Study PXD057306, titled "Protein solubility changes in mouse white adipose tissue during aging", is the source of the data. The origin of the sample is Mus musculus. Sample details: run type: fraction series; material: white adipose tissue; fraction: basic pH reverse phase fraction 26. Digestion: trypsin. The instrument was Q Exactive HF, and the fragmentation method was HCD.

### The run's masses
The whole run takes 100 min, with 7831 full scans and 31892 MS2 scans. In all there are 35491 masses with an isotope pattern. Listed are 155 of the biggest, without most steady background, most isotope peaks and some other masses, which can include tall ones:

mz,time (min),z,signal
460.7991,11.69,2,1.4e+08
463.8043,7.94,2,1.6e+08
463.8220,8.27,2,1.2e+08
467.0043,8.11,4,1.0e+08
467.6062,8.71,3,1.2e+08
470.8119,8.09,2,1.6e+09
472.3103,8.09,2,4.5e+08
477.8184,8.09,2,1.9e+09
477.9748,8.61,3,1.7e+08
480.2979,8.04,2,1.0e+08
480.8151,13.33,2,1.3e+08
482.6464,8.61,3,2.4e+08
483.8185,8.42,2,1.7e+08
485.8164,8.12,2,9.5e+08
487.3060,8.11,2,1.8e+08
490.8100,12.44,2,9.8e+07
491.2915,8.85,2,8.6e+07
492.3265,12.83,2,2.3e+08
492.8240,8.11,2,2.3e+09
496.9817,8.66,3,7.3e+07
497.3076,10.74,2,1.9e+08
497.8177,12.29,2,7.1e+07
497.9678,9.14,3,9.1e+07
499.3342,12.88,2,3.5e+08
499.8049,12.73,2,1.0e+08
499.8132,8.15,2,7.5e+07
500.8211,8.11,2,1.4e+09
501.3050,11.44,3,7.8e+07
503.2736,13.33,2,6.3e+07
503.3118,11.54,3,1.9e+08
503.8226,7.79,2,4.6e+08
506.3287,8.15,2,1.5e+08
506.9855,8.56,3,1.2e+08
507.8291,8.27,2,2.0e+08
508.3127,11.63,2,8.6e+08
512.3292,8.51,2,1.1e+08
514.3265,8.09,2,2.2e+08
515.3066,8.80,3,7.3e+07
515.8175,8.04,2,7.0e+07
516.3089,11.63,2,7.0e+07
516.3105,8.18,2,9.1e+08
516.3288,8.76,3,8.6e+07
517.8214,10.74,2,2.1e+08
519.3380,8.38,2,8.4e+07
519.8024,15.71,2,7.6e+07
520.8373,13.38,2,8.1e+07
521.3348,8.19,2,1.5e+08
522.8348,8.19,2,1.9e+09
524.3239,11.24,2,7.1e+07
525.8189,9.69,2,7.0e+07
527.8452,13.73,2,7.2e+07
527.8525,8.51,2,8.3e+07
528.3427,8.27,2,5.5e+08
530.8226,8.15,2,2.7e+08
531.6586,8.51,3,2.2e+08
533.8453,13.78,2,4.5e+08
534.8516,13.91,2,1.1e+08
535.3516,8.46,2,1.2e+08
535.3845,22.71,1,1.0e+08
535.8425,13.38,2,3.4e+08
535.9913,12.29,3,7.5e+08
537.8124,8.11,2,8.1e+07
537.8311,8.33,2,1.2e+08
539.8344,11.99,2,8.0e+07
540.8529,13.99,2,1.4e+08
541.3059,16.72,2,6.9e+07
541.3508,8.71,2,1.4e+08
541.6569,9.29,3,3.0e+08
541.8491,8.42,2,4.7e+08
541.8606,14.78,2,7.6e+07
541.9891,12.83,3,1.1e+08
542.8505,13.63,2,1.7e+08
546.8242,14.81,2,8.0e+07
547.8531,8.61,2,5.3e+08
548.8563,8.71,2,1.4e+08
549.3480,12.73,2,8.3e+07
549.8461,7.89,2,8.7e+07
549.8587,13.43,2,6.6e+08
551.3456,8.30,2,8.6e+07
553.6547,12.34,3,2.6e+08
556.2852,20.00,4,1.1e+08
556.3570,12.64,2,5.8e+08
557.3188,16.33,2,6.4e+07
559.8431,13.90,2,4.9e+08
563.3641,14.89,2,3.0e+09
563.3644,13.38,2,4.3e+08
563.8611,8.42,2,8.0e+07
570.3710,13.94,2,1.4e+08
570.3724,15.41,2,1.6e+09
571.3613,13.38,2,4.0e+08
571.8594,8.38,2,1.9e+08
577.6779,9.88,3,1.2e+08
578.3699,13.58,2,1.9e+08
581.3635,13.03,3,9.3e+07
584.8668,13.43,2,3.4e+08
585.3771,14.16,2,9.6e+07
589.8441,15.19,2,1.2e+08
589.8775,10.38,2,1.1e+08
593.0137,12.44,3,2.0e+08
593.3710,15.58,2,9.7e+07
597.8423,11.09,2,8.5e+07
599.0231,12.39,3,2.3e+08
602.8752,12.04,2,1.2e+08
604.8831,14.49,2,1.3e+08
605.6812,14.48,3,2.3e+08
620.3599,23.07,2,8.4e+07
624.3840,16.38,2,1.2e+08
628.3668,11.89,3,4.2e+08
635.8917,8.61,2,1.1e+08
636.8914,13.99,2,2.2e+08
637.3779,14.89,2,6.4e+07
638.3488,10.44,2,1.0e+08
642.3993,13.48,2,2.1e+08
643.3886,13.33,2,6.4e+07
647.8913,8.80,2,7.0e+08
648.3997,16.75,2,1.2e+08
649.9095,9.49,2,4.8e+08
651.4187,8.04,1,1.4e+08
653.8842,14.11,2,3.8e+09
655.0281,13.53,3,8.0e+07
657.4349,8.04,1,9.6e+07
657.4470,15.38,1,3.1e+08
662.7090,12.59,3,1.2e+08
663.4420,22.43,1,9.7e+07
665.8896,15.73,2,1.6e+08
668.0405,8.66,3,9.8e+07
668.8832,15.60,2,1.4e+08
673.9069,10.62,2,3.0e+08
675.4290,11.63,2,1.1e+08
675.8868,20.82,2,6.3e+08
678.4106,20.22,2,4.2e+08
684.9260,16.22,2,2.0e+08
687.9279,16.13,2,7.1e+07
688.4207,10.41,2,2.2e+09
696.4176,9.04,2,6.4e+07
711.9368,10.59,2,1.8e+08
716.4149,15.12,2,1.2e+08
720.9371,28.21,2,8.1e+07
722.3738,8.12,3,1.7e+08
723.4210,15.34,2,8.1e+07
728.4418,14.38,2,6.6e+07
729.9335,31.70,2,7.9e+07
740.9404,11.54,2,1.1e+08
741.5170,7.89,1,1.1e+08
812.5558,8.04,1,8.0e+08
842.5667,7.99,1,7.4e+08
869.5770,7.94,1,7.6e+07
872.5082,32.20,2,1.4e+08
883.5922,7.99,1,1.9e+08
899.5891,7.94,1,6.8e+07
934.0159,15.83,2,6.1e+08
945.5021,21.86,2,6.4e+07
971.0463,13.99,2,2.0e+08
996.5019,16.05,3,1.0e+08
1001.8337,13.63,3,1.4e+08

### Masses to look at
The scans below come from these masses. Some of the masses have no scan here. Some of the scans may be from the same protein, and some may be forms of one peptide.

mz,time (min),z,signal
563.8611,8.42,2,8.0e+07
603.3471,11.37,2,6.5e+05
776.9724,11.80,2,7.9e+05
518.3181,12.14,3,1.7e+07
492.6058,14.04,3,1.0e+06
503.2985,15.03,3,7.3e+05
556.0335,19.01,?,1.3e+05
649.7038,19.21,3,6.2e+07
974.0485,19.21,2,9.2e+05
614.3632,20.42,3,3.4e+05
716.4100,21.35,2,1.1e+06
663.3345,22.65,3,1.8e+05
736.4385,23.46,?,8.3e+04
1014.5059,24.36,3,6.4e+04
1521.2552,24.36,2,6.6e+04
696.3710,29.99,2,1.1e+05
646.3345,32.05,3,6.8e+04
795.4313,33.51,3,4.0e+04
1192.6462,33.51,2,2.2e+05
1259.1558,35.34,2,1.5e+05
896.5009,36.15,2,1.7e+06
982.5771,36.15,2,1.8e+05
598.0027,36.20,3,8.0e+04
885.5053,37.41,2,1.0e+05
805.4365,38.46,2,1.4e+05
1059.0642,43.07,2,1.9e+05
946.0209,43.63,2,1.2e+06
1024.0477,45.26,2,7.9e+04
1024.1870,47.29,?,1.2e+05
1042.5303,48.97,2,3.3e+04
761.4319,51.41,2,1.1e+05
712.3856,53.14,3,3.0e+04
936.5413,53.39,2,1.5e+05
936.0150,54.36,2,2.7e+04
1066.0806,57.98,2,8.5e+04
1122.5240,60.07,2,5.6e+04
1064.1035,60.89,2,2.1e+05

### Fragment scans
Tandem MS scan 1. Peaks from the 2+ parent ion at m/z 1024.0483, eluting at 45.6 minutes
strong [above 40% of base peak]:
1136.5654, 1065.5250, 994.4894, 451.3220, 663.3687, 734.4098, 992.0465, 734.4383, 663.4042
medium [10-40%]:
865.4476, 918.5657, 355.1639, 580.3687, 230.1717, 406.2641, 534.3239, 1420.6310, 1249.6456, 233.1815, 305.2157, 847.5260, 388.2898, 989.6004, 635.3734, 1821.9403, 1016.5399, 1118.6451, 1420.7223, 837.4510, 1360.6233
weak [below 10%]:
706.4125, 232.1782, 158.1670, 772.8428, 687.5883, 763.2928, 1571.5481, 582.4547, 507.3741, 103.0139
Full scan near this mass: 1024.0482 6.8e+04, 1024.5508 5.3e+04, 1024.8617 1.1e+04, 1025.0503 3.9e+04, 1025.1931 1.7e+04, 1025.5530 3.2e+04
Hits:
  [+304.2071]-TQEAMEAALAM[+15.9949]EK[+304.2071] - 0.99
What each peak is: tag ion = 305.2157 | b1 = 406.2641 | y1 = 451.3220 | b2 = 534.3239 | y2 = 580.3687 | a3 = 635.3734 | b3 = 663.3687 | y3-CH4SO = 663.4042 | a4 = 706.4125 | b4 = 734.4098 | y4-CH4SO = 734.4383 | a5 = 837.4510 | y5-CH4SO = 847.5260 | b5 = 865.4476 | y6-CH4SO = 918.5657 | y7-CH4SO = 989.6004 | precursor-CH4SO++ = 992.0465 | b6 = 994.4894 | b7 = 1065.5250 | y8-CH4SO = 1118.6451 | b8 = 1136.5654 | b9 = 1249.6456

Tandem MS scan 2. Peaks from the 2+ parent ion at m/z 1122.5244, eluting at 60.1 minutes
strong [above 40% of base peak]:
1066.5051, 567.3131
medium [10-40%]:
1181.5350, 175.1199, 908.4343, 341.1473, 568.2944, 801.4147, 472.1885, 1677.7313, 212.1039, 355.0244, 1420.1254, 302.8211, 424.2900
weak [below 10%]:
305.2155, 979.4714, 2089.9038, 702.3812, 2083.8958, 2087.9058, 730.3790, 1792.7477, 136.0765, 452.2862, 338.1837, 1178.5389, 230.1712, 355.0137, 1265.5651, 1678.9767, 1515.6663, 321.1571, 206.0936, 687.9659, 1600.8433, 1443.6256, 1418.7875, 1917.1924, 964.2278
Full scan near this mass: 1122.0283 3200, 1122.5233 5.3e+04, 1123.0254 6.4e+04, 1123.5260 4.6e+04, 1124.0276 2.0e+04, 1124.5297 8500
Hits:
  [+304.2071]-FDYAFDDSAPNEMVYR - 0.99
What each peak is: imm(Y) = 136.0765 | y1 = 175.1199 | int. PN = 212.1039 | tag ion = 305.2155 | y2-NH3 = 321.1571 | y2 = 338.1837 | int. PNE = 341.1473 | a1 = 424.2900 | b1 = 452.2862 | int. PNEM = 472.1885 | b2 = 567.3131 | y4 = 568.2944 | a3 = 702.3812 | b3 = 730.3790 | b4 = 801.4147 | y7 = 908.4343 | y8 = 979.4714 | y9 = 1066.5051 | b7 = 1178.5389 | y10 = 1181.5350 | b8 = 1265.5651 | y12 = 1443.6256 | y14 = 1677.7313 | y15 = 1792.7477

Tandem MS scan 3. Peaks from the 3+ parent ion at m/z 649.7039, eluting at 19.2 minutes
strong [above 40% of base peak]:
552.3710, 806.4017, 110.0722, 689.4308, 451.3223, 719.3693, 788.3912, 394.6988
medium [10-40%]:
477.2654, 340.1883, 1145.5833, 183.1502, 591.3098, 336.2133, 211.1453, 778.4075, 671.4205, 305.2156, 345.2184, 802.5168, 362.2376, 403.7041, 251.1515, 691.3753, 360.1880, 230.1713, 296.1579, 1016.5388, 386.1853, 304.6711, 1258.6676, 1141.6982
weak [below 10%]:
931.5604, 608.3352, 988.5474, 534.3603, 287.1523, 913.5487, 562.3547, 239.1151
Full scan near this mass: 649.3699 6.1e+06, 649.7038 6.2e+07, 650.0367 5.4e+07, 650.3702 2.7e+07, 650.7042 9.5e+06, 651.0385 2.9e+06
Hits:
  [+304.2071]-GDNQSPIELHTK[+304.2071] - 0.99
What each peak is: imm(H) = 110.0722 | int. PI-CO = 183.1502 | int. PI = 211.1453 | int. HT = 239.1151 | int. LH = 251.1515 | tag ion = 305.2156 | y3-H2O++ = 336.2133 | int. PIE = 340.1883 | y3++ = 345.2184 | b1 = 362.2376 | y1 = 451.3223 | b2 = 477.2654 | y2-H2O = 534.3603 | y2 = 552.3710 | b3 = 591.3098 | y3-H2O = 671.4205 | y3 = 689.4308 | a4 = 691.3753 | b4 = 719.3693 | a5 = 778.4075 | b5-H2O = 788.3912 | y4 = 802.5168 | b5 = 806.4017 | y5-H2O = 913.5487 | y5 = 931.5604 | a7 = 988.5474 | b7 = 1016.5388 | y7 = 1141.6982 | b8 = 1145.5833 | b9 = 1258.6676

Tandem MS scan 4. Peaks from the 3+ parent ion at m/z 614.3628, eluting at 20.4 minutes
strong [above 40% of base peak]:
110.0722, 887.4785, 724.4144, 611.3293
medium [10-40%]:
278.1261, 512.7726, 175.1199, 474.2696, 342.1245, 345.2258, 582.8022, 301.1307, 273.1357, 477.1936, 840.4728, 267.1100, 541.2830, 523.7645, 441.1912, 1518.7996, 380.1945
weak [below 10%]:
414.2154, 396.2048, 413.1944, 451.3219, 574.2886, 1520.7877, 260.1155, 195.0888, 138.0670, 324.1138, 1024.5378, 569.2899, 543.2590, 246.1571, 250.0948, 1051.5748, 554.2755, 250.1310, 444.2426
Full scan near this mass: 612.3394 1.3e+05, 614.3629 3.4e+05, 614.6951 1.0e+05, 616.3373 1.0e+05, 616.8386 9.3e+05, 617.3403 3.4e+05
Hits:
  [+304.2071]-SVSLVGEEERK[+304.2071] - 0.60
  [+304.2071]-AIQK[+304.2071]GNM[+15.9949]EVAR - 0.05
  another sequence or form - 0.35
The fragments do not clearly separate these candidates.
What each peak is for the leading candidate: y1 = 451.3219 | y6 = 1051.5748

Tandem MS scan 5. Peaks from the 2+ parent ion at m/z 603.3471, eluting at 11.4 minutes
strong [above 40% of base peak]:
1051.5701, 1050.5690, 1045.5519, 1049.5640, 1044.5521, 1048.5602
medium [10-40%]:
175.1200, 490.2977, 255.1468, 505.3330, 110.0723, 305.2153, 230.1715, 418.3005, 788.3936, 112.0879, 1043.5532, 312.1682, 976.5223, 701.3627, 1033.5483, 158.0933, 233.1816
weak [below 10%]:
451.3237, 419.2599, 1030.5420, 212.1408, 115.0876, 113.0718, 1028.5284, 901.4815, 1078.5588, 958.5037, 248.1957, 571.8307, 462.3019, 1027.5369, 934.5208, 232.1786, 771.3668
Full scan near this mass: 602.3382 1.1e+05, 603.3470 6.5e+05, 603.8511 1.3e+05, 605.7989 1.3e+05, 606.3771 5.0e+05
Hits:
  [+304.2071]-LSPSTSGPR - 0.99
What each peak is: imm(R-NH3) = 112.0879 | y1-NH3 = 158.0933 | y1 = 175.1200 | y2-NH3 = 255.1468 | tag ion = 305.2153 | y3-NH3 = 312.1682 | b1 = 418.3005 | b2 = 505.3330 | y7 = 701.3627 | y8-NH3 = 771.3668 | y8 = 788.3936 | b7 = 934.5208

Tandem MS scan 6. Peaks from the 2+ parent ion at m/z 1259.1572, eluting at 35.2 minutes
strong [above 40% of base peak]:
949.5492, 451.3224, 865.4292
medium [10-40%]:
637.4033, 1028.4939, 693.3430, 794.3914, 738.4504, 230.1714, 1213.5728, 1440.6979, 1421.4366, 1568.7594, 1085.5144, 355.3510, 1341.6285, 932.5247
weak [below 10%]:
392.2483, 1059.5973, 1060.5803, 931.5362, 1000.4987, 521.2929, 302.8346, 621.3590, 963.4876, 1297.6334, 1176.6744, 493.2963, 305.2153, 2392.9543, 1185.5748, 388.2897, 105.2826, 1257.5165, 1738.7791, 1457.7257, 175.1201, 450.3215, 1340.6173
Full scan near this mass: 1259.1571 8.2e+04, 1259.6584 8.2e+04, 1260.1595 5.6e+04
Hits:
  [+304.2071]-SEGDTAYGQQVQPNTWK[+304.2071] - 0.99
What each peak is: tag ion = 305.2153 | b1 = 392.2483 | y1 = 451.3224 | a2 = 493.2963 | b2 = 521.2929 | y2 = 637.4033 | b4 = 693.3430 | y3 = 738.4504 | b5 = 794.3914 | b6 = 865.4292 | y5-H2O = 931.5362 | y5-NH3 = 932.5247 | y5 = 949.5492 | a7 = 1000.4987 | b7 = 1028.4939 | y6-H2O = 1059.5973 | y6-NH3 = 1060.5803 | b8 = 1085.5144 | y7 = 1176.6744 | a9 = 1185.5748 | b9 = 1213.5728 | b10 = 1341.6285 | b11 = 1440.6979 | b12 = 1568.7594

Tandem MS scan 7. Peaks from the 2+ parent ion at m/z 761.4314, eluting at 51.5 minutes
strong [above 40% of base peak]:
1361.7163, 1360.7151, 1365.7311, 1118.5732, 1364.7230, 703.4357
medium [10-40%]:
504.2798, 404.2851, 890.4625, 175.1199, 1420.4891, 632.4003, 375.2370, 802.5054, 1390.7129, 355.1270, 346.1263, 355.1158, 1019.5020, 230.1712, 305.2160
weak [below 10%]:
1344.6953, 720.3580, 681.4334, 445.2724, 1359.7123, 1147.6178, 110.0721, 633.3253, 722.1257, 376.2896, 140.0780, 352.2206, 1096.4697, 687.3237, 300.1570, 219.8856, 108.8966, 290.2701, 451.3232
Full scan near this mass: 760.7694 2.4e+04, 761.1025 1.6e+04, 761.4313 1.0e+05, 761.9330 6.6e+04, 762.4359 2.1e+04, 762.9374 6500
Hits:
  [+304.2071]-VVEAVSEELSR - 0.99
What each peak is: y1 = 175.1199 | int. VEA = 300.1570 | tag ion = 305.2160 | int. SEE = 346.1263 | y3 = 375.2370 | a1 = 376.2896 | b1 = 404.2851 | y4 = 504.2798 | b3 = 632.4003 | y5 = 633.3253 | b4 = 703.4357 | y6 = 720.3580 | b5 = 802.5054 | y8 = 890.4625 | y9 = 1019.5020 | y10 = 1118.5732 | b8 = 1147.6178

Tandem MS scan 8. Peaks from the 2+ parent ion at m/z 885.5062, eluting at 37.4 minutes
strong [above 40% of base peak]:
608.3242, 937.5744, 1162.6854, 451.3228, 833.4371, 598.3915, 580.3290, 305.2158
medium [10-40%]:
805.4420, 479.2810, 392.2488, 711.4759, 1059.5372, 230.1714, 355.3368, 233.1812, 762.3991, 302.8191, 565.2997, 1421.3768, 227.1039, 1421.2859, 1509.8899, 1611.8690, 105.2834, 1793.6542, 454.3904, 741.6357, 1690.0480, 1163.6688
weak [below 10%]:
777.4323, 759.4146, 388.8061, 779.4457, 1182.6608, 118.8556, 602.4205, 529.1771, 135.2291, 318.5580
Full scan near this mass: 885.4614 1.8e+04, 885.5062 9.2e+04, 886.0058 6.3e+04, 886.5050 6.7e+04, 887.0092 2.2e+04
Hits:
  [+304.2071]-SSEPGAPEIFK[+304.2071] - 0.99
What each peak is: int. EP = 227.1039 | tag ion = 305.2158 | b1 = 392.2488 | y1 = 451.3228 | b2 = 479.2810 | int. PGAPEI = 565.2997 | a3 = 580.3290 | y2 = 598.3915 | b3 = 608.3242 | y3 = 711.4759 | b5 = 762.3991 | a6 = 805.4420 | b6 = 833.4371 | y5 = 937.5744 | b8 = 1059.5372 | y8 = 1162.6854

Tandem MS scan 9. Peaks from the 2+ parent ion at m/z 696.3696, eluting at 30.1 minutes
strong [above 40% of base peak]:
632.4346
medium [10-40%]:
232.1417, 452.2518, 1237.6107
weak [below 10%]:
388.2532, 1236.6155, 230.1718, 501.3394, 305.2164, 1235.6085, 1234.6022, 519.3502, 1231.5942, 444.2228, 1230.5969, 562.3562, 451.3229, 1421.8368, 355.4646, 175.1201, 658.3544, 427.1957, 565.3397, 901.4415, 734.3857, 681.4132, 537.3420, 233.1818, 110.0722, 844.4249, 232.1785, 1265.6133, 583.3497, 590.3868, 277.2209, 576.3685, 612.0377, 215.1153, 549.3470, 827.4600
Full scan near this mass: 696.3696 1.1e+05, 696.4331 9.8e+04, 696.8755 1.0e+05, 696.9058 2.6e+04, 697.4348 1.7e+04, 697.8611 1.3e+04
Hits:
  [+304.2071]-WGGELTPDGR - 0.99
What each peak is: y1 = 175.1201 | y2-NH3 = 215.1153 | y2 = 232.1417 | tag ion = 305.2164 | y4-NH3 = 427.1957 | y4 = 444.2228 | y6 = 658.3544 | b4 = 734.3857 | y8 = 844.4249 | y9 = 901.4415

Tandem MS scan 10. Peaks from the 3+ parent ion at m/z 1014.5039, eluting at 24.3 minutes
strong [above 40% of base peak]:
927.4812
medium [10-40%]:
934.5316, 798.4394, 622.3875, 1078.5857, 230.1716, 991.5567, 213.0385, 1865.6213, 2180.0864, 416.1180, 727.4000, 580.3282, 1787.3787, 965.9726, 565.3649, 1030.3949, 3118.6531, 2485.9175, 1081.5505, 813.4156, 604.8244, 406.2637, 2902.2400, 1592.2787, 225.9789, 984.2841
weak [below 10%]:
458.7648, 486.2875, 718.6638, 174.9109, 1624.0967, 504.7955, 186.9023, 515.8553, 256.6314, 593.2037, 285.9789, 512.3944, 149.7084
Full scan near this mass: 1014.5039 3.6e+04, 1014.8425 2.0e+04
Hits:
  [+304.2071]-TSSFAEPGGGGGGGGGGPGGSASGPGGTGGGK[+304.2071] - 0.90
What each peak is: b1 = 406.2637 | y8-H2O++ = 458.7648 | y3 = 565.3649 | b3 = 580.3282 | y4 = 622.3875 | b4 = 727.4000 | b5 = 798.4394 | b6 = 927.4812 | y8 = 934.5316 | y9 = 991.5567 | y10 = 1078.5857 | b8 = 1081.5505

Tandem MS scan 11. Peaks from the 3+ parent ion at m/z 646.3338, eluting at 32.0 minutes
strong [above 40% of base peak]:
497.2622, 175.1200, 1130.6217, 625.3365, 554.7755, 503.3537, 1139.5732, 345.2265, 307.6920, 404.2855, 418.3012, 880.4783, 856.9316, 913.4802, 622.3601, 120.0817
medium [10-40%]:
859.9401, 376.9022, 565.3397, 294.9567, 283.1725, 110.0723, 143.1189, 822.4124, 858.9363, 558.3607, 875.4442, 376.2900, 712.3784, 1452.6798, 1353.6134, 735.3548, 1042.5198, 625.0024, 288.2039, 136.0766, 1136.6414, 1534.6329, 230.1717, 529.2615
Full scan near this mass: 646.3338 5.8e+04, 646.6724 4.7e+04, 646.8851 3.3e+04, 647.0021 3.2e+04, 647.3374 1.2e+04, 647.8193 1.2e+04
Hits:
  [+304.2071]-VVFDDTYDRSM[+15.9949]LR - 0.90
What each peak is: imm(F) = 120.0817 | imm(Y) = 136.0766 | y1 = 175.1200 | y2 = 288.2039 | a1 = 376.2900 | b1 = 404.2855 | y8-CH4SO++ = 497.2622 | b2 = 503.3537 | y8++ = 529.2615 | precursor-CH4SO+++ = 625.0024 | b5 = 880.4783

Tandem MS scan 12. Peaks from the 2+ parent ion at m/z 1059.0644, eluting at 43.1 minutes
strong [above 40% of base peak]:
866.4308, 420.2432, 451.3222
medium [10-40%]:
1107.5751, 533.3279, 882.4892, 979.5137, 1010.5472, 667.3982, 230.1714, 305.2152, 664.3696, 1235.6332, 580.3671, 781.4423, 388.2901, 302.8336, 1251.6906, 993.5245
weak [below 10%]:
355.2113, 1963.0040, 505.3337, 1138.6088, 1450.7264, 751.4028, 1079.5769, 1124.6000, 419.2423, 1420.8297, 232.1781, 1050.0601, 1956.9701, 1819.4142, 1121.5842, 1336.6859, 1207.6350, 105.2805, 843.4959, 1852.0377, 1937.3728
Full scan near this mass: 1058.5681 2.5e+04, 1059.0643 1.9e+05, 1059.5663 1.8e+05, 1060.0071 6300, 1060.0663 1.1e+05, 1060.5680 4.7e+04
Hits:
  [+304.2071]-DIMSDLQQTNSEK[+304.2071] - 0.99
What each peak is: tag ion = 305.2152 | b1 = 420.2432 | y1 = 451.3222 | a2 = 505.3337 | b2 = 533.3279 | y2 = 580.3671 | b3 = 664.3696 | y3 = 667.3982 | b4 = 751.4028 | y4 = 781.4423 | b5 = 866.4308 | y5 = 882.4892 | b6 = 979.5137 | y6-NH3 = 993.5245 | y6 = 1010.5472 | precursor-H2O++ = 1050.0601 | a7 = 1079.5769 | b7 = 1107.5751 | y7-NH3 = 1121.5842 | y7 = 1138.6088 | a8 = 1207.6350 | b8 = 1235.6332 | y8 = 1251.6906 | b9 = 1336.6859 | b10 = 1450.7264

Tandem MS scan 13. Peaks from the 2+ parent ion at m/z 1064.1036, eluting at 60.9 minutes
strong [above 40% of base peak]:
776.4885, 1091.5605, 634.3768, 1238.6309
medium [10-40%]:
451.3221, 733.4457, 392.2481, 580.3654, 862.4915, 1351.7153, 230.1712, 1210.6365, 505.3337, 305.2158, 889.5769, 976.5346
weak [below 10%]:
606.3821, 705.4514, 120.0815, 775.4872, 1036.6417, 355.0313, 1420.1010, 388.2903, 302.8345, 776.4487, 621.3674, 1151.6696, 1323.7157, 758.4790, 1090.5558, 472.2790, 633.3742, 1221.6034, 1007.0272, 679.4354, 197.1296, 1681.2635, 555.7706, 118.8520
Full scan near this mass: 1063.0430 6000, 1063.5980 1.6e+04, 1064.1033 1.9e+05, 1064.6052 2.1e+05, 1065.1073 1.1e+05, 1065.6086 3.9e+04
Hits:
  [+304.2071]-SIEVENDFLPVEK[+304.2071] - 0.99
What each peak is: imm(F) = 120.0815 | int. PV = 197.1296 | tag ion = 305.2158 | b1 = 392.2481 | y1 = 451.3221 | b2 = 505.3337 | y2 = 580.3654 | a3 = 606.3821 | b3 = 634.3768 | y3 = 679.4354 | a4 = 705.4514 | b4 = 733.4457 | y4-H2O = 758.4790 | y4 = 776.4885 | b5 = 862.4915 | y5 = 889.5769 | b6 = 976.5346 | y6 = 1036.6417 | b7 = 1091.5605 | y7 = 1151.6696 | a8 = 1210.6365 | b8-NH3 = 1221.6034 | b8 = 1238.6309 | a9 = 1323.7157 | b9 = 1351.7153

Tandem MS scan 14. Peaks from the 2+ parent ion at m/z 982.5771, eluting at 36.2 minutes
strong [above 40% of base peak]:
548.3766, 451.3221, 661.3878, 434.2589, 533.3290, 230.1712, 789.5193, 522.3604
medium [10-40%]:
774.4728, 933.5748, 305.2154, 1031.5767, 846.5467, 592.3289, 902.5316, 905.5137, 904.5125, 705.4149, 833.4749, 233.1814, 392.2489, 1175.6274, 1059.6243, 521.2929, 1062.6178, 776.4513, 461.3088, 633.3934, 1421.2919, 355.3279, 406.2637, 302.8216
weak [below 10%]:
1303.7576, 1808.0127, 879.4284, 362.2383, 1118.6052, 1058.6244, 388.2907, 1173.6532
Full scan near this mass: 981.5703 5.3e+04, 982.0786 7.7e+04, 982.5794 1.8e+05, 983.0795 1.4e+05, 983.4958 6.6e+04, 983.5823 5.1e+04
Hits:
  [+304.2071]-EVQLQESGPQLK[+304.2071] - 0.60
  [+304.2071]-EVQLEQSGPQLK[+304.2071] - 0.10
  another sequence or form - 0.30
The order of two neighbouring residues is in doubt.
What each peak is for the leading candidate: tag ion = 305.2154 | a1 = 406.2637 | b1 = 434.2589 | y1 = 451.3221 | b2 = 533.3290 | a3 = 633.3934 | b3 = 661.3878 | b4 = 774.4728 | y4 = 789.5193 | y5 = 846.5467 | b5 = 902.5316 | y6 = 933.5748 | b6 = 1031.5767 | y7 = 1062.6178 | b7 = 1118.6052 | y8-NH3 = 1173.6532 | b8 = 1175.6274 | y9 = 1303.7576
Probable co-eluting peptide: [+304.2071]-SEALAGAPLDNAPK[+304.2071] (2+, m/z 981.57): b2 = 521.2929 | y2 = 548.3766 | b3 = 592.3289 | b4 = 705.4149 | b5 = 776.4513 | b6 = 833.4749 | b7 = 904.5125 | y7 = 1058.6244

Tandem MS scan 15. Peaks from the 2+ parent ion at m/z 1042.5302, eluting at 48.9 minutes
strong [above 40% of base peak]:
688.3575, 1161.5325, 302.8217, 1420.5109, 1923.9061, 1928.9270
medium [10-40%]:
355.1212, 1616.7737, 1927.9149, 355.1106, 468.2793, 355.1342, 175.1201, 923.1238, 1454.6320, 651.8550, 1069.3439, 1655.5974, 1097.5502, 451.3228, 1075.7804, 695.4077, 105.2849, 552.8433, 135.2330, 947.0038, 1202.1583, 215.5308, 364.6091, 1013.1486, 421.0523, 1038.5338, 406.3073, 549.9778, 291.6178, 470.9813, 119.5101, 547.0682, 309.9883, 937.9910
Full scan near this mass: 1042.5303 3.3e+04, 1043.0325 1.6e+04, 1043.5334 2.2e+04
Hits:
  [+304.2071]-YGGLLDETQDAQWQR - 0.90
What each peak is: y1 = 175.1201 | b1 = 468.2793 | y5 = 688.3575 | b4 = 695.4077 | y9 = 1161.5325 | y14 = 1616.7737

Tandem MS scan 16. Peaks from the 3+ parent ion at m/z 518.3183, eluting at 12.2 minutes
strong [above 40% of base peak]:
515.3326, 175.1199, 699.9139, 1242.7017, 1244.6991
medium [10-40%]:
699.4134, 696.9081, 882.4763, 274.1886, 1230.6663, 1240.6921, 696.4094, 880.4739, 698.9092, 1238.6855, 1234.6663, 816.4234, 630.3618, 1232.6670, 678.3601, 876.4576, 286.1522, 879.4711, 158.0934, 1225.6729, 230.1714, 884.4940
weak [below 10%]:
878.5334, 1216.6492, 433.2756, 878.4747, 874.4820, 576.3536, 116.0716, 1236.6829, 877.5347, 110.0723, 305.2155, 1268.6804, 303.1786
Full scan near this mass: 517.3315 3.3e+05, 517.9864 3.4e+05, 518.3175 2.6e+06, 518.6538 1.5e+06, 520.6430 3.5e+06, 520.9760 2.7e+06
Hits:
  [+304.2071]-K[+304.2071]GEDLVQR - 0.99
What each peak is: y1-NH3 = 158.0934 | y1 = 175.1199 | y2-NH3 = 286.1522 | y2 = 303.1786 | tag ion = 305.2155 | y4 = 515.3326 | b5++ = 576.3536 | y5 = 630.3618 | y7 = 816.4234

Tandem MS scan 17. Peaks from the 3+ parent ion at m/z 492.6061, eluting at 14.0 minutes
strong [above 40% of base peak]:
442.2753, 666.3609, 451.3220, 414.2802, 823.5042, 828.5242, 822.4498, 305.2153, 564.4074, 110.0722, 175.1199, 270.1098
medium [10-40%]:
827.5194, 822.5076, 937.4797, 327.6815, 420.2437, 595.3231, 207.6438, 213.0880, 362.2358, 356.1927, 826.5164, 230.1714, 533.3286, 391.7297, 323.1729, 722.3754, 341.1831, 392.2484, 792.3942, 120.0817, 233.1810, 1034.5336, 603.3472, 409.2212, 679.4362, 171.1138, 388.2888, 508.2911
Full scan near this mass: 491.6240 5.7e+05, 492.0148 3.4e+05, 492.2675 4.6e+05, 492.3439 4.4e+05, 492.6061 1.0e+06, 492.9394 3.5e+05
Hits:
  [+304.2071]-HPDGVASVSFR - 0.99
What each peak is: imm(H) = 110.0722 | imm(F) = 120.0817 | int. VA = 171.1138 | y1 = 175.1199 | int. PD = 213.0880 | int. PDG = 270.1098 | tag ion = 305.2153 | b3++ = 327.6815 | b4++ = 356.1927 | y3 = 409.2212 | a1 = 414.2802 | b1 = 442.2753 | y4 = 508.2911 | y5 = 595.3231 | y6 = 666.3609 | y8 = 822.4498 | y9 = 937.4797 | y10 = 1034.5336

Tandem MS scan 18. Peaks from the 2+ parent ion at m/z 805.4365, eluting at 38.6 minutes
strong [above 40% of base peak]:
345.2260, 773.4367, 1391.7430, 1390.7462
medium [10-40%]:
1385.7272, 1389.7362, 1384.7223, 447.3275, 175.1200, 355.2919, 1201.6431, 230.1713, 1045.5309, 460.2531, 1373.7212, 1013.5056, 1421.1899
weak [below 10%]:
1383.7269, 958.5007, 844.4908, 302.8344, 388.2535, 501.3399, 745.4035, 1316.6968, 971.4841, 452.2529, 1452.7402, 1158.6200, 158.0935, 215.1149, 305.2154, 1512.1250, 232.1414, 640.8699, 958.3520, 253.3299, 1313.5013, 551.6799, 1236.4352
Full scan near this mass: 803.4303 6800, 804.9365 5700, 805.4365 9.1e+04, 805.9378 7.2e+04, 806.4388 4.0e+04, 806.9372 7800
Hits:
  [+304.2071]-M[+15.9949]ISQQLEDLGR - 0.99
What each peak is: y1-NH3 = 158.0935 | y1 = 175.1200 | y2-NH3 = 215.1149 | y2 = 232.1414 | tag ion = 305.2154 | y3 = 345.2260 | b1 = 452.2529 | y4 = 460.2531 | b2-CH4SO = 501.3399 | precursor-CH4SO++ = 773.4367 | b5-CH4SO = 844.4908 | y8 = 958.5007 | y9 = 1045.5309 | y10 = 1158.6200 | b8-CH4SO = 1201.6431

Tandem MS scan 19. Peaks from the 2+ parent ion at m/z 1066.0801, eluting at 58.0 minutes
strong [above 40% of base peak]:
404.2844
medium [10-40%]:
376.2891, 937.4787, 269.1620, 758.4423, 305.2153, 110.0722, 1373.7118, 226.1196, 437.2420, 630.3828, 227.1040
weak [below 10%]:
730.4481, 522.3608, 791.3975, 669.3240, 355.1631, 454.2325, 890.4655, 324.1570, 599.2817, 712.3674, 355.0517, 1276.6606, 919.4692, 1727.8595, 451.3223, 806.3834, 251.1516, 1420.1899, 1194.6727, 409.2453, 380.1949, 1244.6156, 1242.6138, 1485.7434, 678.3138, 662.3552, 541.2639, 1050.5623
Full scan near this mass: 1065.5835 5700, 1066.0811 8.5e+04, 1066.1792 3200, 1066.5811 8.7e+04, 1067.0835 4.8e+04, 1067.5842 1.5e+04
Hits:
  [+304.2071]-VPEQPPELPQLDSQHL - 0.99
What each peak is: imm(H) = 110.0722 | int. QP = 226.1196 | int. PE = 227.1040 | y2-H2O = 251.1516 | y2 = 269.1620 | tag ion = 305.2153 | int. PPE = 324.1570 | int. PEQ = 355.1631 | a1 = 376.2891 | y3-NH3 = 380.1949 | b1 = 404.2844 | int. PPEL = 437.2420 | int. PQLD = 454.2325 | int. PQLDS = 541.2639 | y5 = 599.2817 | b3 = 630.3828 | int. PPELPQ = 662.3552 | int. PQLDSQ = 669.3240 | int. PEQPPE = 678.3138 | y6 = 712.3674 | a4 = 730.4481 | b4 = 758.4423 | y8-H2O = 919.4692 | y8 = 937.4787 | y9 = 1050.5623 | b8 = 1194.6727 | y11 = 1276.6606 | y12 = 1373.7118 | y15 = 1727.8595

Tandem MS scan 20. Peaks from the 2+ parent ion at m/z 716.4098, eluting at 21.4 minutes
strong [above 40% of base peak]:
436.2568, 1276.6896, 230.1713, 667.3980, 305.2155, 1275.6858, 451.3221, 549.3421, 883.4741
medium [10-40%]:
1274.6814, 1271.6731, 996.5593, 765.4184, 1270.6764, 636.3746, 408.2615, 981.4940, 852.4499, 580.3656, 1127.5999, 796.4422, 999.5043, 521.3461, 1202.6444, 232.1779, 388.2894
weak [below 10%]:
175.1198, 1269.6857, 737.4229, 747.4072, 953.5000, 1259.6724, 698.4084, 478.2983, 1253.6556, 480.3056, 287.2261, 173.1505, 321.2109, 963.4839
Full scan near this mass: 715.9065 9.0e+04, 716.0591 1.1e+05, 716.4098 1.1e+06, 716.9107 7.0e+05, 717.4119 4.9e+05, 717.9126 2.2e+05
Hits:
  [+304.2071]-MLSESEK[+304.2071] - 0.99
What each peak is: tag ion = 305.2155 | a1 = 408.2615 | b1 = 436.2568 | y1 = 451.3221 | a2 = 521.3461 | b2 = 549.3421 | y2 = 580.3656 | b3 = 636.3746 | y3 = 667.3980 | a4 = 737.4229 | b4-H2O = 747.4072 | b4 = 765.4184 | y4 = 796.4422 | b5 = 852.4499 | y5 = 883.4741 | a6 = 953.5000 | b6-H2O = 963.4839 | b6 = 981.4940 | y6 = 996.5593

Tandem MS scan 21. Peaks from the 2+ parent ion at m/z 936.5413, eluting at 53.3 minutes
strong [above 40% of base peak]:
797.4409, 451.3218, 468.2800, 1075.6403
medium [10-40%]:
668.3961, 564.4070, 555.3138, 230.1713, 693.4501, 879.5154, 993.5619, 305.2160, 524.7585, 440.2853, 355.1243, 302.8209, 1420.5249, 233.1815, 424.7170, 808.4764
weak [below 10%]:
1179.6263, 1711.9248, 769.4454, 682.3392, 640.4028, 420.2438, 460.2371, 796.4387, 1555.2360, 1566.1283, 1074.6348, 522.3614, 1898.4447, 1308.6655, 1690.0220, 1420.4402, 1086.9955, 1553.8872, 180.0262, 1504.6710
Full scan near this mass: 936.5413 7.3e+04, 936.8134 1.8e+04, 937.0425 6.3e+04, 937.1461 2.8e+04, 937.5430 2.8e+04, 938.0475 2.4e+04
Hits:
  [+304.2071]-YSLEPVADELK[+304.2071] - 0.99
What each peak is: tag ion = 305.2160 | a1 = 440.2853 | y1 = 451.3218 | b1 = 468.2800 | b2 = 555.3138 | y2 = 564.4070 | a3 = 640.4028 | b3 = 668.3961 | y3 = 693.4501 | a4 = 769.4454 | b4 = 797.4409 | y4 = 808.4764 | y5 = 879.5154 | b6 = 993.5619 | y7 = 1075.6403 | b8 = 1179.6263 | b9 = 1308.6655

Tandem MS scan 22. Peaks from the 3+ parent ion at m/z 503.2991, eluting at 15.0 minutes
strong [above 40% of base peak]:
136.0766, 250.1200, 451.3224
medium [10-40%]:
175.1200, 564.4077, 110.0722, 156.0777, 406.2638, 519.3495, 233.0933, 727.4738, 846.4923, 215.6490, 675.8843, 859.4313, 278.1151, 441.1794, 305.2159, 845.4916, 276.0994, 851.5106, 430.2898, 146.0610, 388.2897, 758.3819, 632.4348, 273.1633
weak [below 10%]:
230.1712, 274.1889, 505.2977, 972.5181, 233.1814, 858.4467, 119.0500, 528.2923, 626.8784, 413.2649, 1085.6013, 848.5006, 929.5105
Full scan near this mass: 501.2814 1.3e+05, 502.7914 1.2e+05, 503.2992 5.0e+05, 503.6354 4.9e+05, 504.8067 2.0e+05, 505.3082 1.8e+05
Hits:
  [+304.2071]-TILTTEDRVR - 0.99
What each peak is: y1 = 175.1200 | y3++ = 215.6490 | y4++ = 273.1633 | y2 = 274.1889 | tag ion = 305.2159 | b1 = 406.2638 | y3-NH3 = 413.2649 | y3 = 430.2898 | b2 = 519.3495 | y4-NH3 = 528.2923 | b3 = 632.4348 | y6-NH3 = 758.3819 | y7-H2O = 858.4467 | y7-NH3 = 859.4313 | y8-NH3 = 972.5181 | y9-NH3 = 1085.6013

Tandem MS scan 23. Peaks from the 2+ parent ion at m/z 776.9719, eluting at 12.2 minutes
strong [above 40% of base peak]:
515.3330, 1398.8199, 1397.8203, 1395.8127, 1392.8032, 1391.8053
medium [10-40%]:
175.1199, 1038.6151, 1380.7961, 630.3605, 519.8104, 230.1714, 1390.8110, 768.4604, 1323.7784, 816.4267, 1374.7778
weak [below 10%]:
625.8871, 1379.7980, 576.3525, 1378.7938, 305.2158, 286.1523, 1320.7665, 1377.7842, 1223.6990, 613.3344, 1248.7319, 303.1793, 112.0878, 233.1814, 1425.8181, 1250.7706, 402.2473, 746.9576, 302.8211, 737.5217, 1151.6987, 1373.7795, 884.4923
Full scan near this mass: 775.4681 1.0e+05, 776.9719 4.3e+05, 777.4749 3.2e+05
The same neutral mass as scan 16, in a different charge state and at about the same time. The peaks in common include that scan's b5++, y1, y2, y4, y5 and y7.
Hits:
  [+304.2071]-K[+304.2071]GEDLVQR - 0.99
What each peak is: imm(R-NH3) = 112.0878 | y1 = 175.1199 | y2-NH3 = 286.1523 | y2 = 303.1793 | tag ion = 305.2158 | y3 = 402.2473 | y4 = 515.3330 | b4++ = 519.8104 | b5++ = 576.3525 | y5-NH3 = 613.3344 | b6++ = 625.8871 | y5 = 630.3605 | b1 = 737.5217 | precursor-NH3++ = 768.4604 | y7 = 816.4267 | b4 = 1038.6151 | b5 = 1151.6987 | b6 = 1250.7706

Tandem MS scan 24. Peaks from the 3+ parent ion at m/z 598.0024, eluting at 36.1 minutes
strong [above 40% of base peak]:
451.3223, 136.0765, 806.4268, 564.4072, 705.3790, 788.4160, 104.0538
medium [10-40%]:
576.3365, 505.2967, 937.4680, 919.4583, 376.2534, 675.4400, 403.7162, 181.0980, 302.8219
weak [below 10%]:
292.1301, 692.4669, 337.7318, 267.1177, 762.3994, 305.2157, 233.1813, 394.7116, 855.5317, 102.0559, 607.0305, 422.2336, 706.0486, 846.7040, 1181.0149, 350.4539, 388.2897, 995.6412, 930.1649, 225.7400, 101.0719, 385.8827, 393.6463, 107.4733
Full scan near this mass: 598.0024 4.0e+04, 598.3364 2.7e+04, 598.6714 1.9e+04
Hits:
  [+304.2071]-AEAETMYQIK[+304.2071] - 0.99
What each peak is: imm(Q) = 101.0719 | imm(E) = 102.0559 | imm(M) = 104.0538 | imm(Y) = 136.0765 | int. YQ = 292.1301 | tag ion = 305.2157 | b1 = 376.2534 | y1 = 451.3223 | b2 = 505.2967 | y2 = 564.4072 | b3 = 576.3365 | y3-NH3 = 675.4400 | y3 = 692.4669 | b4 = 705.3790 | b5-H2O = 788.4160 | b5 = 806.4268 | y4 = 855.5317 | b6-H2O = 919.4583 | b6 = 937.4680

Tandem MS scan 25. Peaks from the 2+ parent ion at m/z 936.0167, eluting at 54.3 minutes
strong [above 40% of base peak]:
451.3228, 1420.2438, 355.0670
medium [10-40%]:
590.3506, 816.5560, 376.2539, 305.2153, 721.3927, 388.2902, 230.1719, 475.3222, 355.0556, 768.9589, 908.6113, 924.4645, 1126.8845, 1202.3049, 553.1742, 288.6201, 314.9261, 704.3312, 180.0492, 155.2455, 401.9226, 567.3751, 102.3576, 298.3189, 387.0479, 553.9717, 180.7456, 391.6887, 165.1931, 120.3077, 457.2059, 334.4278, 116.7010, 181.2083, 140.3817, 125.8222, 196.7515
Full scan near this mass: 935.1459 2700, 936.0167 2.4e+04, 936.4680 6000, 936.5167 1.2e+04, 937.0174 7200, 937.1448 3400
Hits:
  [+304.2071]-AVDMLLDNEDK[+304.2071] - 0.99
What each peak is: tag ion = 305.2153 | b1 = 376.2539 | y1 = 451.3228 | b2 = 475.3222 | b3 = 590.3506 | b4 = 721.3927 | y5 = 924.4645

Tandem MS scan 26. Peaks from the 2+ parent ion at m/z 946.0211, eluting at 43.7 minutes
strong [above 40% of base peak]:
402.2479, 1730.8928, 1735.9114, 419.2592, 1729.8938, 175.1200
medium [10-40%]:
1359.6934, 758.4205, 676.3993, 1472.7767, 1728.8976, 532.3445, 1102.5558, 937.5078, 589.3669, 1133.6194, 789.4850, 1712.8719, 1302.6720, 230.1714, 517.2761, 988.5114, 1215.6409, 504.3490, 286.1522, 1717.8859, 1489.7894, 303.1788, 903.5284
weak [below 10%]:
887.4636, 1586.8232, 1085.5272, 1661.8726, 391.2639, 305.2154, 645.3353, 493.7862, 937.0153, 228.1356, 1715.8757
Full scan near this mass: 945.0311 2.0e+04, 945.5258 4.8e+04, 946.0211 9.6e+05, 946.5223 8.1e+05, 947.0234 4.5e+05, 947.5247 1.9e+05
Hits:
  [+304.2071]-NLGSINTELQDVQR - 0.99
What each peak is: y1 = 175.1200 | int. IN = 228.1356 | y2-NH3 = 286.1522 | y2 = 303.1788 | tag ion = 305.2154 | a1 = 391.2639 | y3 = 402.2479 | b1 = 419.2592 | a2 = 504.3490 | y4 = 517.2761 | b2 = 532.3445 | b3 = 589.3669 | y5 = 645.3353 | b4 = 676.3993 | y6 = 758.4205 | b5 = 789.4850 | y7 = 887.4636 | b6 = 903.5284 | precursor-H2O++ = 937.0153 | precursor-NH3++ = 937.5078 | y8 = 988.5114 | y9-NH3 = 1085.5272 | y9 = 1102.5558 | b8 = 1133.6194 | y10 = 1215.6409 | y11 = 1302.6720 | y12 = 1359.6934 | y13 = 1472.7767 | b11 = 1489.7894

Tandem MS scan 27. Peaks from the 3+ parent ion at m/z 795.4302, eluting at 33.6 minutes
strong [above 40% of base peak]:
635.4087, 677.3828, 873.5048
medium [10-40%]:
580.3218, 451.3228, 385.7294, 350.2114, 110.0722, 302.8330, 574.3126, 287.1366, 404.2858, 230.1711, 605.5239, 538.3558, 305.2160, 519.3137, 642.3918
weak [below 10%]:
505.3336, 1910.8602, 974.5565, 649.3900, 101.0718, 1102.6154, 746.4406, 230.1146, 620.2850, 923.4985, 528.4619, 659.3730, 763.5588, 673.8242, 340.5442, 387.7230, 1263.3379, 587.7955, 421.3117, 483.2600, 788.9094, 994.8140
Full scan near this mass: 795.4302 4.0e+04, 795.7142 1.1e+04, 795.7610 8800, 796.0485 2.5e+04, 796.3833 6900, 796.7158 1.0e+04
Hits:
  [+304.2071]-VDGTPVTQGMETTQPSK[+304.2071] - 0.99
What each peak is: imm(Q) = 101.0718 | int. TQ = 230.1146 | int. TQG = 287.1366 | tag ion = 305.2160 | b1 = 404.2858 | y1 = 451.3228 | int. PVTQG = 483.2600 | b2 = 519.3137 | y2 = 538.3558 | y3 = 635.4087 | a4 = 649.3900 | b4-H2O = 659.3730 | b4 = 677.3828 | y4-NH3 = 746.4406 | b6 = 873.5048 | b7 = 974.5565 | b8 = 1102.6154

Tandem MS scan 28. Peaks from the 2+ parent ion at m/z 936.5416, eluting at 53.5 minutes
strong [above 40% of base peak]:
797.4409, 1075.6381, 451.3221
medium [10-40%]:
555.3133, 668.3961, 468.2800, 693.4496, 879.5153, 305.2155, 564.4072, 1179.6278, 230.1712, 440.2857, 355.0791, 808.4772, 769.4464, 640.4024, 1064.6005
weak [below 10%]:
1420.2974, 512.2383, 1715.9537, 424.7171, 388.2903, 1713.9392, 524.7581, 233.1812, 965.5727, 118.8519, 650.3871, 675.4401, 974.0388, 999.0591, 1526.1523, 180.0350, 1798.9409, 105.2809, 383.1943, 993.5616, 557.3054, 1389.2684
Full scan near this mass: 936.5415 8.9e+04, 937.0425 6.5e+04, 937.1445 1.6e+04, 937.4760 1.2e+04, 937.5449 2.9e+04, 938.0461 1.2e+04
Same precursor as scan 21 and at about the same time. Recurring here: that scan's b6, b8, y1, y2, y3, y4, y5 and y7.
Hits:
  [+304.2071]-YSLEPVADELK[+304.2071] - 0.99
What each peak is: tag ion = 305.2155 | int. PVAD = 383.1943 | a1 = 440.2857 | y1 = 451.3221 | b1 = 468.2800 | int. PVADE = 512.2383 | b2 = 555.3133 | y2 = 564.4072 | a3 = 640.4024 | b3-H2O = 650.3871 | b3 = 668.3961 | y3-H2O = 675.4401 | y3 = 693.4496 | a4 = 769.4464 | b4 = 797.4409 | y4 = 808.4772 | y5 = 879.5153 | a6 = 965.5727 | b6 = 993.5616 | b7 = 1064.6005 | y7 = 1075.6381 | b8 = 1179.6278

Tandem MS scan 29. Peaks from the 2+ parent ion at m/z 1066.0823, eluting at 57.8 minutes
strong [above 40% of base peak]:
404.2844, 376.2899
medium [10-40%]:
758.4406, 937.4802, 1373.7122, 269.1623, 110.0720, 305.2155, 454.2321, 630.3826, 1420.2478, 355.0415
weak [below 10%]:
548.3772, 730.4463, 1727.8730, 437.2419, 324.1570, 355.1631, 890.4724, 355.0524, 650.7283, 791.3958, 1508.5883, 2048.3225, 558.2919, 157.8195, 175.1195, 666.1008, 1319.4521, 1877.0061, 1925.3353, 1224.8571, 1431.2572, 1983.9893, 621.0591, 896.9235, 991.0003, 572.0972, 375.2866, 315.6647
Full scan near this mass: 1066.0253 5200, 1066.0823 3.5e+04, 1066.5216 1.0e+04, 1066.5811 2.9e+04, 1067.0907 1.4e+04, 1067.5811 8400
The same precursor as scan 19 and at about the same time. Shared peaks include that scan's b1, b3, b4, y2, y8, y12 and y15.
Hits:
  [+304.2071]-VPEQPPELPQLDSQHL - 0.90
What each peak is: imm(H) = 110.0720 | y2 = 269.1623 | tag ion = 305.2155 | int. PPE = 324.1570 | int. PEQ = 355.1631 | a1 = 376.2899 | b1 = 404.2844 | int. PPEL = 437.2419 | int. PQLD = 454.2321 | b3 = 630.3826 | a4 = 730.4463 | b4 = 758.4406 | y8 = 937.4802 | y12 = 1373.7122 | y15 = 1727.8730

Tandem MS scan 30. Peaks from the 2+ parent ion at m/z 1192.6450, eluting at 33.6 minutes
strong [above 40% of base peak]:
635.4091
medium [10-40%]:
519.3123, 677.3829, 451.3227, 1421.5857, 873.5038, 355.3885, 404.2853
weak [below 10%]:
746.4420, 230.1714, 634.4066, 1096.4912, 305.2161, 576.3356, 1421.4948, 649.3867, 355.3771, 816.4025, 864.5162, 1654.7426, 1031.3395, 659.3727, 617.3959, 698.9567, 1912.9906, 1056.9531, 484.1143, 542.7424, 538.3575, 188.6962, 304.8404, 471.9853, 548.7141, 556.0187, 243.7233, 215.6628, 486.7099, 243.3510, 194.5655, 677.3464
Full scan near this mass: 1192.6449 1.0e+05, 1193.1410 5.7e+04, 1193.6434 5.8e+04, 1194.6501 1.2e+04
The same neutral mass as scan 27, at another charge and at about the same time. Shared peaks include that scan's b1, b2, b4, b6, y1, y2 and y3.
Hits:
  [+304.2071]-VDGTPVTQGMETTQPSK[+304.2071] - 0.99
What each peak is: tag ion = 305.2161 | b1 = 404.2853 | y1 = 451.3227 | b2 = 519.3123 | y2 = 538.3575 | b3 = 576.3356 | y3-H2O = 617.3959 | y3 = 635.4091 | a4 = 649.3867 | b4-H2O = 659.3727 | b4 = 677.3829 | y4-NH3 = 746.4420 | y5 = 864.5162 | b6 = 873.5038

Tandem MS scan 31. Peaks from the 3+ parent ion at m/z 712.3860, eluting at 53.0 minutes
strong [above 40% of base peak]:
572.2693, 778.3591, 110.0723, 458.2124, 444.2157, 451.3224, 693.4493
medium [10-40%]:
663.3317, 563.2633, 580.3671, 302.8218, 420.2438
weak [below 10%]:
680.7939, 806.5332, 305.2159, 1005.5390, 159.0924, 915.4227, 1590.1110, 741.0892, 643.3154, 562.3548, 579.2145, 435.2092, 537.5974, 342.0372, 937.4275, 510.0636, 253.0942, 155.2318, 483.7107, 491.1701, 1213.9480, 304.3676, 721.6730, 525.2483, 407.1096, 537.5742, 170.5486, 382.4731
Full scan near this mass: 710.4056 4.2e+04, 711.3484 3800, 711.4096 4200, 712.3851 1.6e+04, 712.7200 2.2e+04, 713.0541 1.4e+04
Hits:
  [+304.2071]-DQDDHIDWLLEK[+304.2071] - 0.99
What each peak is: imm(H) = 110.0723 | imm(W) = 159.0924 | int. DH = 253.0942 | tag ion = 305.2159 | b1 = 420.2438 | y1 = 451.3224 | b5++ = 458.2124 | y2-H2O = 562.3548 | b7-H2O++ = 563.2633 | b7++ = 572.2693 | y2 = 580.3671 | b3 = 663.3317 | y3 = 693.4493 | b4 = 778.3591 | y4 = 806.5332 | b5 = 915.4227

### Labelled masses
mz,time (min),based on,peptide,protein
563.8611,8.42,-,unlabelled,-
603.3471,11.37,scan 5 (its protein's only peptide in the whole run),[+304.2071]-LSPSTSGPR,Mov10 (rests on one peptide)
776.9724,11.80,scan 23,[+304.2071]-K[+304.2071]GEDLVQR,Utrn
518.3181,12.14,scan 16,[+304.2071]-K[+304.2071]GEDLVQR,Utrn
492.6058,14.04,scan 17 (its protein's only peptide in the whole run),[+304.2071]-HPDGVASVSFR,Htatsf1 (rests on one peptide)
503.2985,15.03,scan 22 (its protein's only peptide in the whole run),[+304.2071]-TILTTEDRVR,Fmo5 (rests on one peptide)
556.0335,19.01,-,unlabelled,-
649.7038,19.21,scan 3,[+304.2071]-GDNQSPIELHTK[+304.2071],Ca3
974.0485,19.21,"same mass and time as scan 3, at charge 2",[+304.2071]-GDNQSPIELHTK[+304.2071],Ca3
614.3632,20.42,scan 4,[+304.2071]-SVSLVGEEERK[+304.2071] (uncertain),"Ddx27, if the peptide is right"
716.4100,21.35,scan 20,[+304.2071]-MLSESEK[+304.2071],Utrn
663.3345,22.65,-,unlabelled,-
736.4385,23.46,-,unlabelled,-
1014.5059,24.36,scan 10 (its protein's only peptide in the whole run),[+304.2071]-TSSFAEPGGGGGGGGGGPGGSASGPGGTGGGK[+304.2071],Gsk3a (rests on one peptide)
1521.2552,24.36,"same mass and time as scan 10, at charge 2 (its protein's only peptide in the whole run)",[+304.2071]-TSSFAEPGGGGGGGGGGPGGSASGPGGTGGGK[+304.2071],Gsk3a (rests on one peptide)
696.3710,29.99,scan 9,[+304.2071]-WGGELTPDGR,Ppip5k1
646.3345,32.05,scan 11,[+304.2071]-VVFDDTYDRSM[+15.9949]LR,Ca3
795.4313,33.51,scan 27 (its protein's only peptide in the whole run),[+304.2071]-VDGTPVTQGMETTQPSK[+304.2071],Anti-human Langerin 2G3 lambda chain (G0YP42) (rests on one peptide)
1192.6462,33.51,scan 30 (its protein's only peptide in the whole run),[+304.2071]-VDGTPVTQGMETTQPSK[+304.2071],Anti-human Langerin 2G3 lambda chain (G0YP42) (rests on one peptide)
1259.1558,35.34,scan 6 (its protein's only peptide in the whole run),[+304.2071]-SEGDTAYGQQVQPNTWK[+304.2071],Lpp (rests on one peptide)
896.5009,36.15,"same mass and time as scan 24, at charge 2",[+304.2071]-AEAETMYQIK[+304.2071],Krt8 (or a close relative)
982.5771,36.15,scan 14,[+304.2071]-EVQLQESGPQLK[+304.2071] (uncertain),-
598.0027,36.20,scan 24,[+304.2071]-AEAETMYQIK[+304.2071],Krt8 (or a close relative)
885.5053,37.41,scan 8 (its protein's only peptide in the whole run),[+304.2071]-SSEPGAPEIFK[+304.2071],Dnajb13 (rests on one peptide)
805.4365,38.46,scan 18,[+304.2071]-M[+15.9949]ISQQLEDLGR,Utrn
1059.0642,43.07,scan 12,[+304.2071]-DIMSDLQQTNSEK[+304.2071],Utrn
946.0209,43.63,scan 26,[+304.2071]-NLGSINTELQDVQR,Sec22b
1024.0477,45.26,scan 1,[+304.2071]-TQEAMEAALAM[+15.9949]EK[+304.2071],Ftl1
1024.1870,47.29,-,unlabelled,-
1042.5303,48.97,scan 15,[+304.2071]-YGGLLDETQDAQWQR,Ppip5k1
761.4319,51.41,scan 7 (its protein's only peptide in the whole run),[+304.2071]-VVEAVSEELSR,Exoc2 (rests on one peptide)
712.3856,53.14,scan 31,[+304.2071]-DQDDHIDWLLEK[+304.2071],Vps41
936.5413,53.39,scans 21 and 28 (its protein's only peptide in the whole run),[+304.2071]-YSLEPVADELK[+304.2071],Pgk2 (rests on one peptide)
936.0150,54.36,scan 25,[+304.2071]-AVDMLLDNEDK[+304.2071],Vps41
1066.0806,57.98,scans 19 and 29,[+304.2071]-VPEQPPELPQLDSQHL,Nucb1
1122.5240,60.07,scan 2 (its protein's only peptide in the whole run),[+304.2071]-FDYAFDDSAPNEMVYR,Kif2a (rests on one peptide)
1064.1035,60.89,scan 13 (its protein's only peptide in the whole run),[+304.2071]-SIEVENDFLPVEK[+304.2071],Sh3kbp1 (rests on one peptide)

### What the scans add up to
- Scans 3 and 11: 2 peptides of Carbonic anhydrase 3 (Ca3, P16015). These scans cover residues 25-36 and 68-80 of its 260 residues.
- Scans 9 and 15: 2 peptides of Inositol hexakisphosphate and diphosphoinositol-pentakisphosphate kinase 1 (Ppip5k1, A2ARP1). These scans cover residues 523-532 and 850-864 of its 1436 residues.
- Scans 12, 16, 18, 20 and 23: 4 peptides of Utrophin (Utrn, E9Q6R7). These scans cover residues 142-154, 782-792, 922-928 and 2038-2045 of its 3430 residues.
- Scans 25 and 31: 2 peptides of Vacuolar protein sorting-associated protein 41 homolog (Vps41, Q5KU39). These scans cover residues 360-371 and 566-576 of its 853 residues.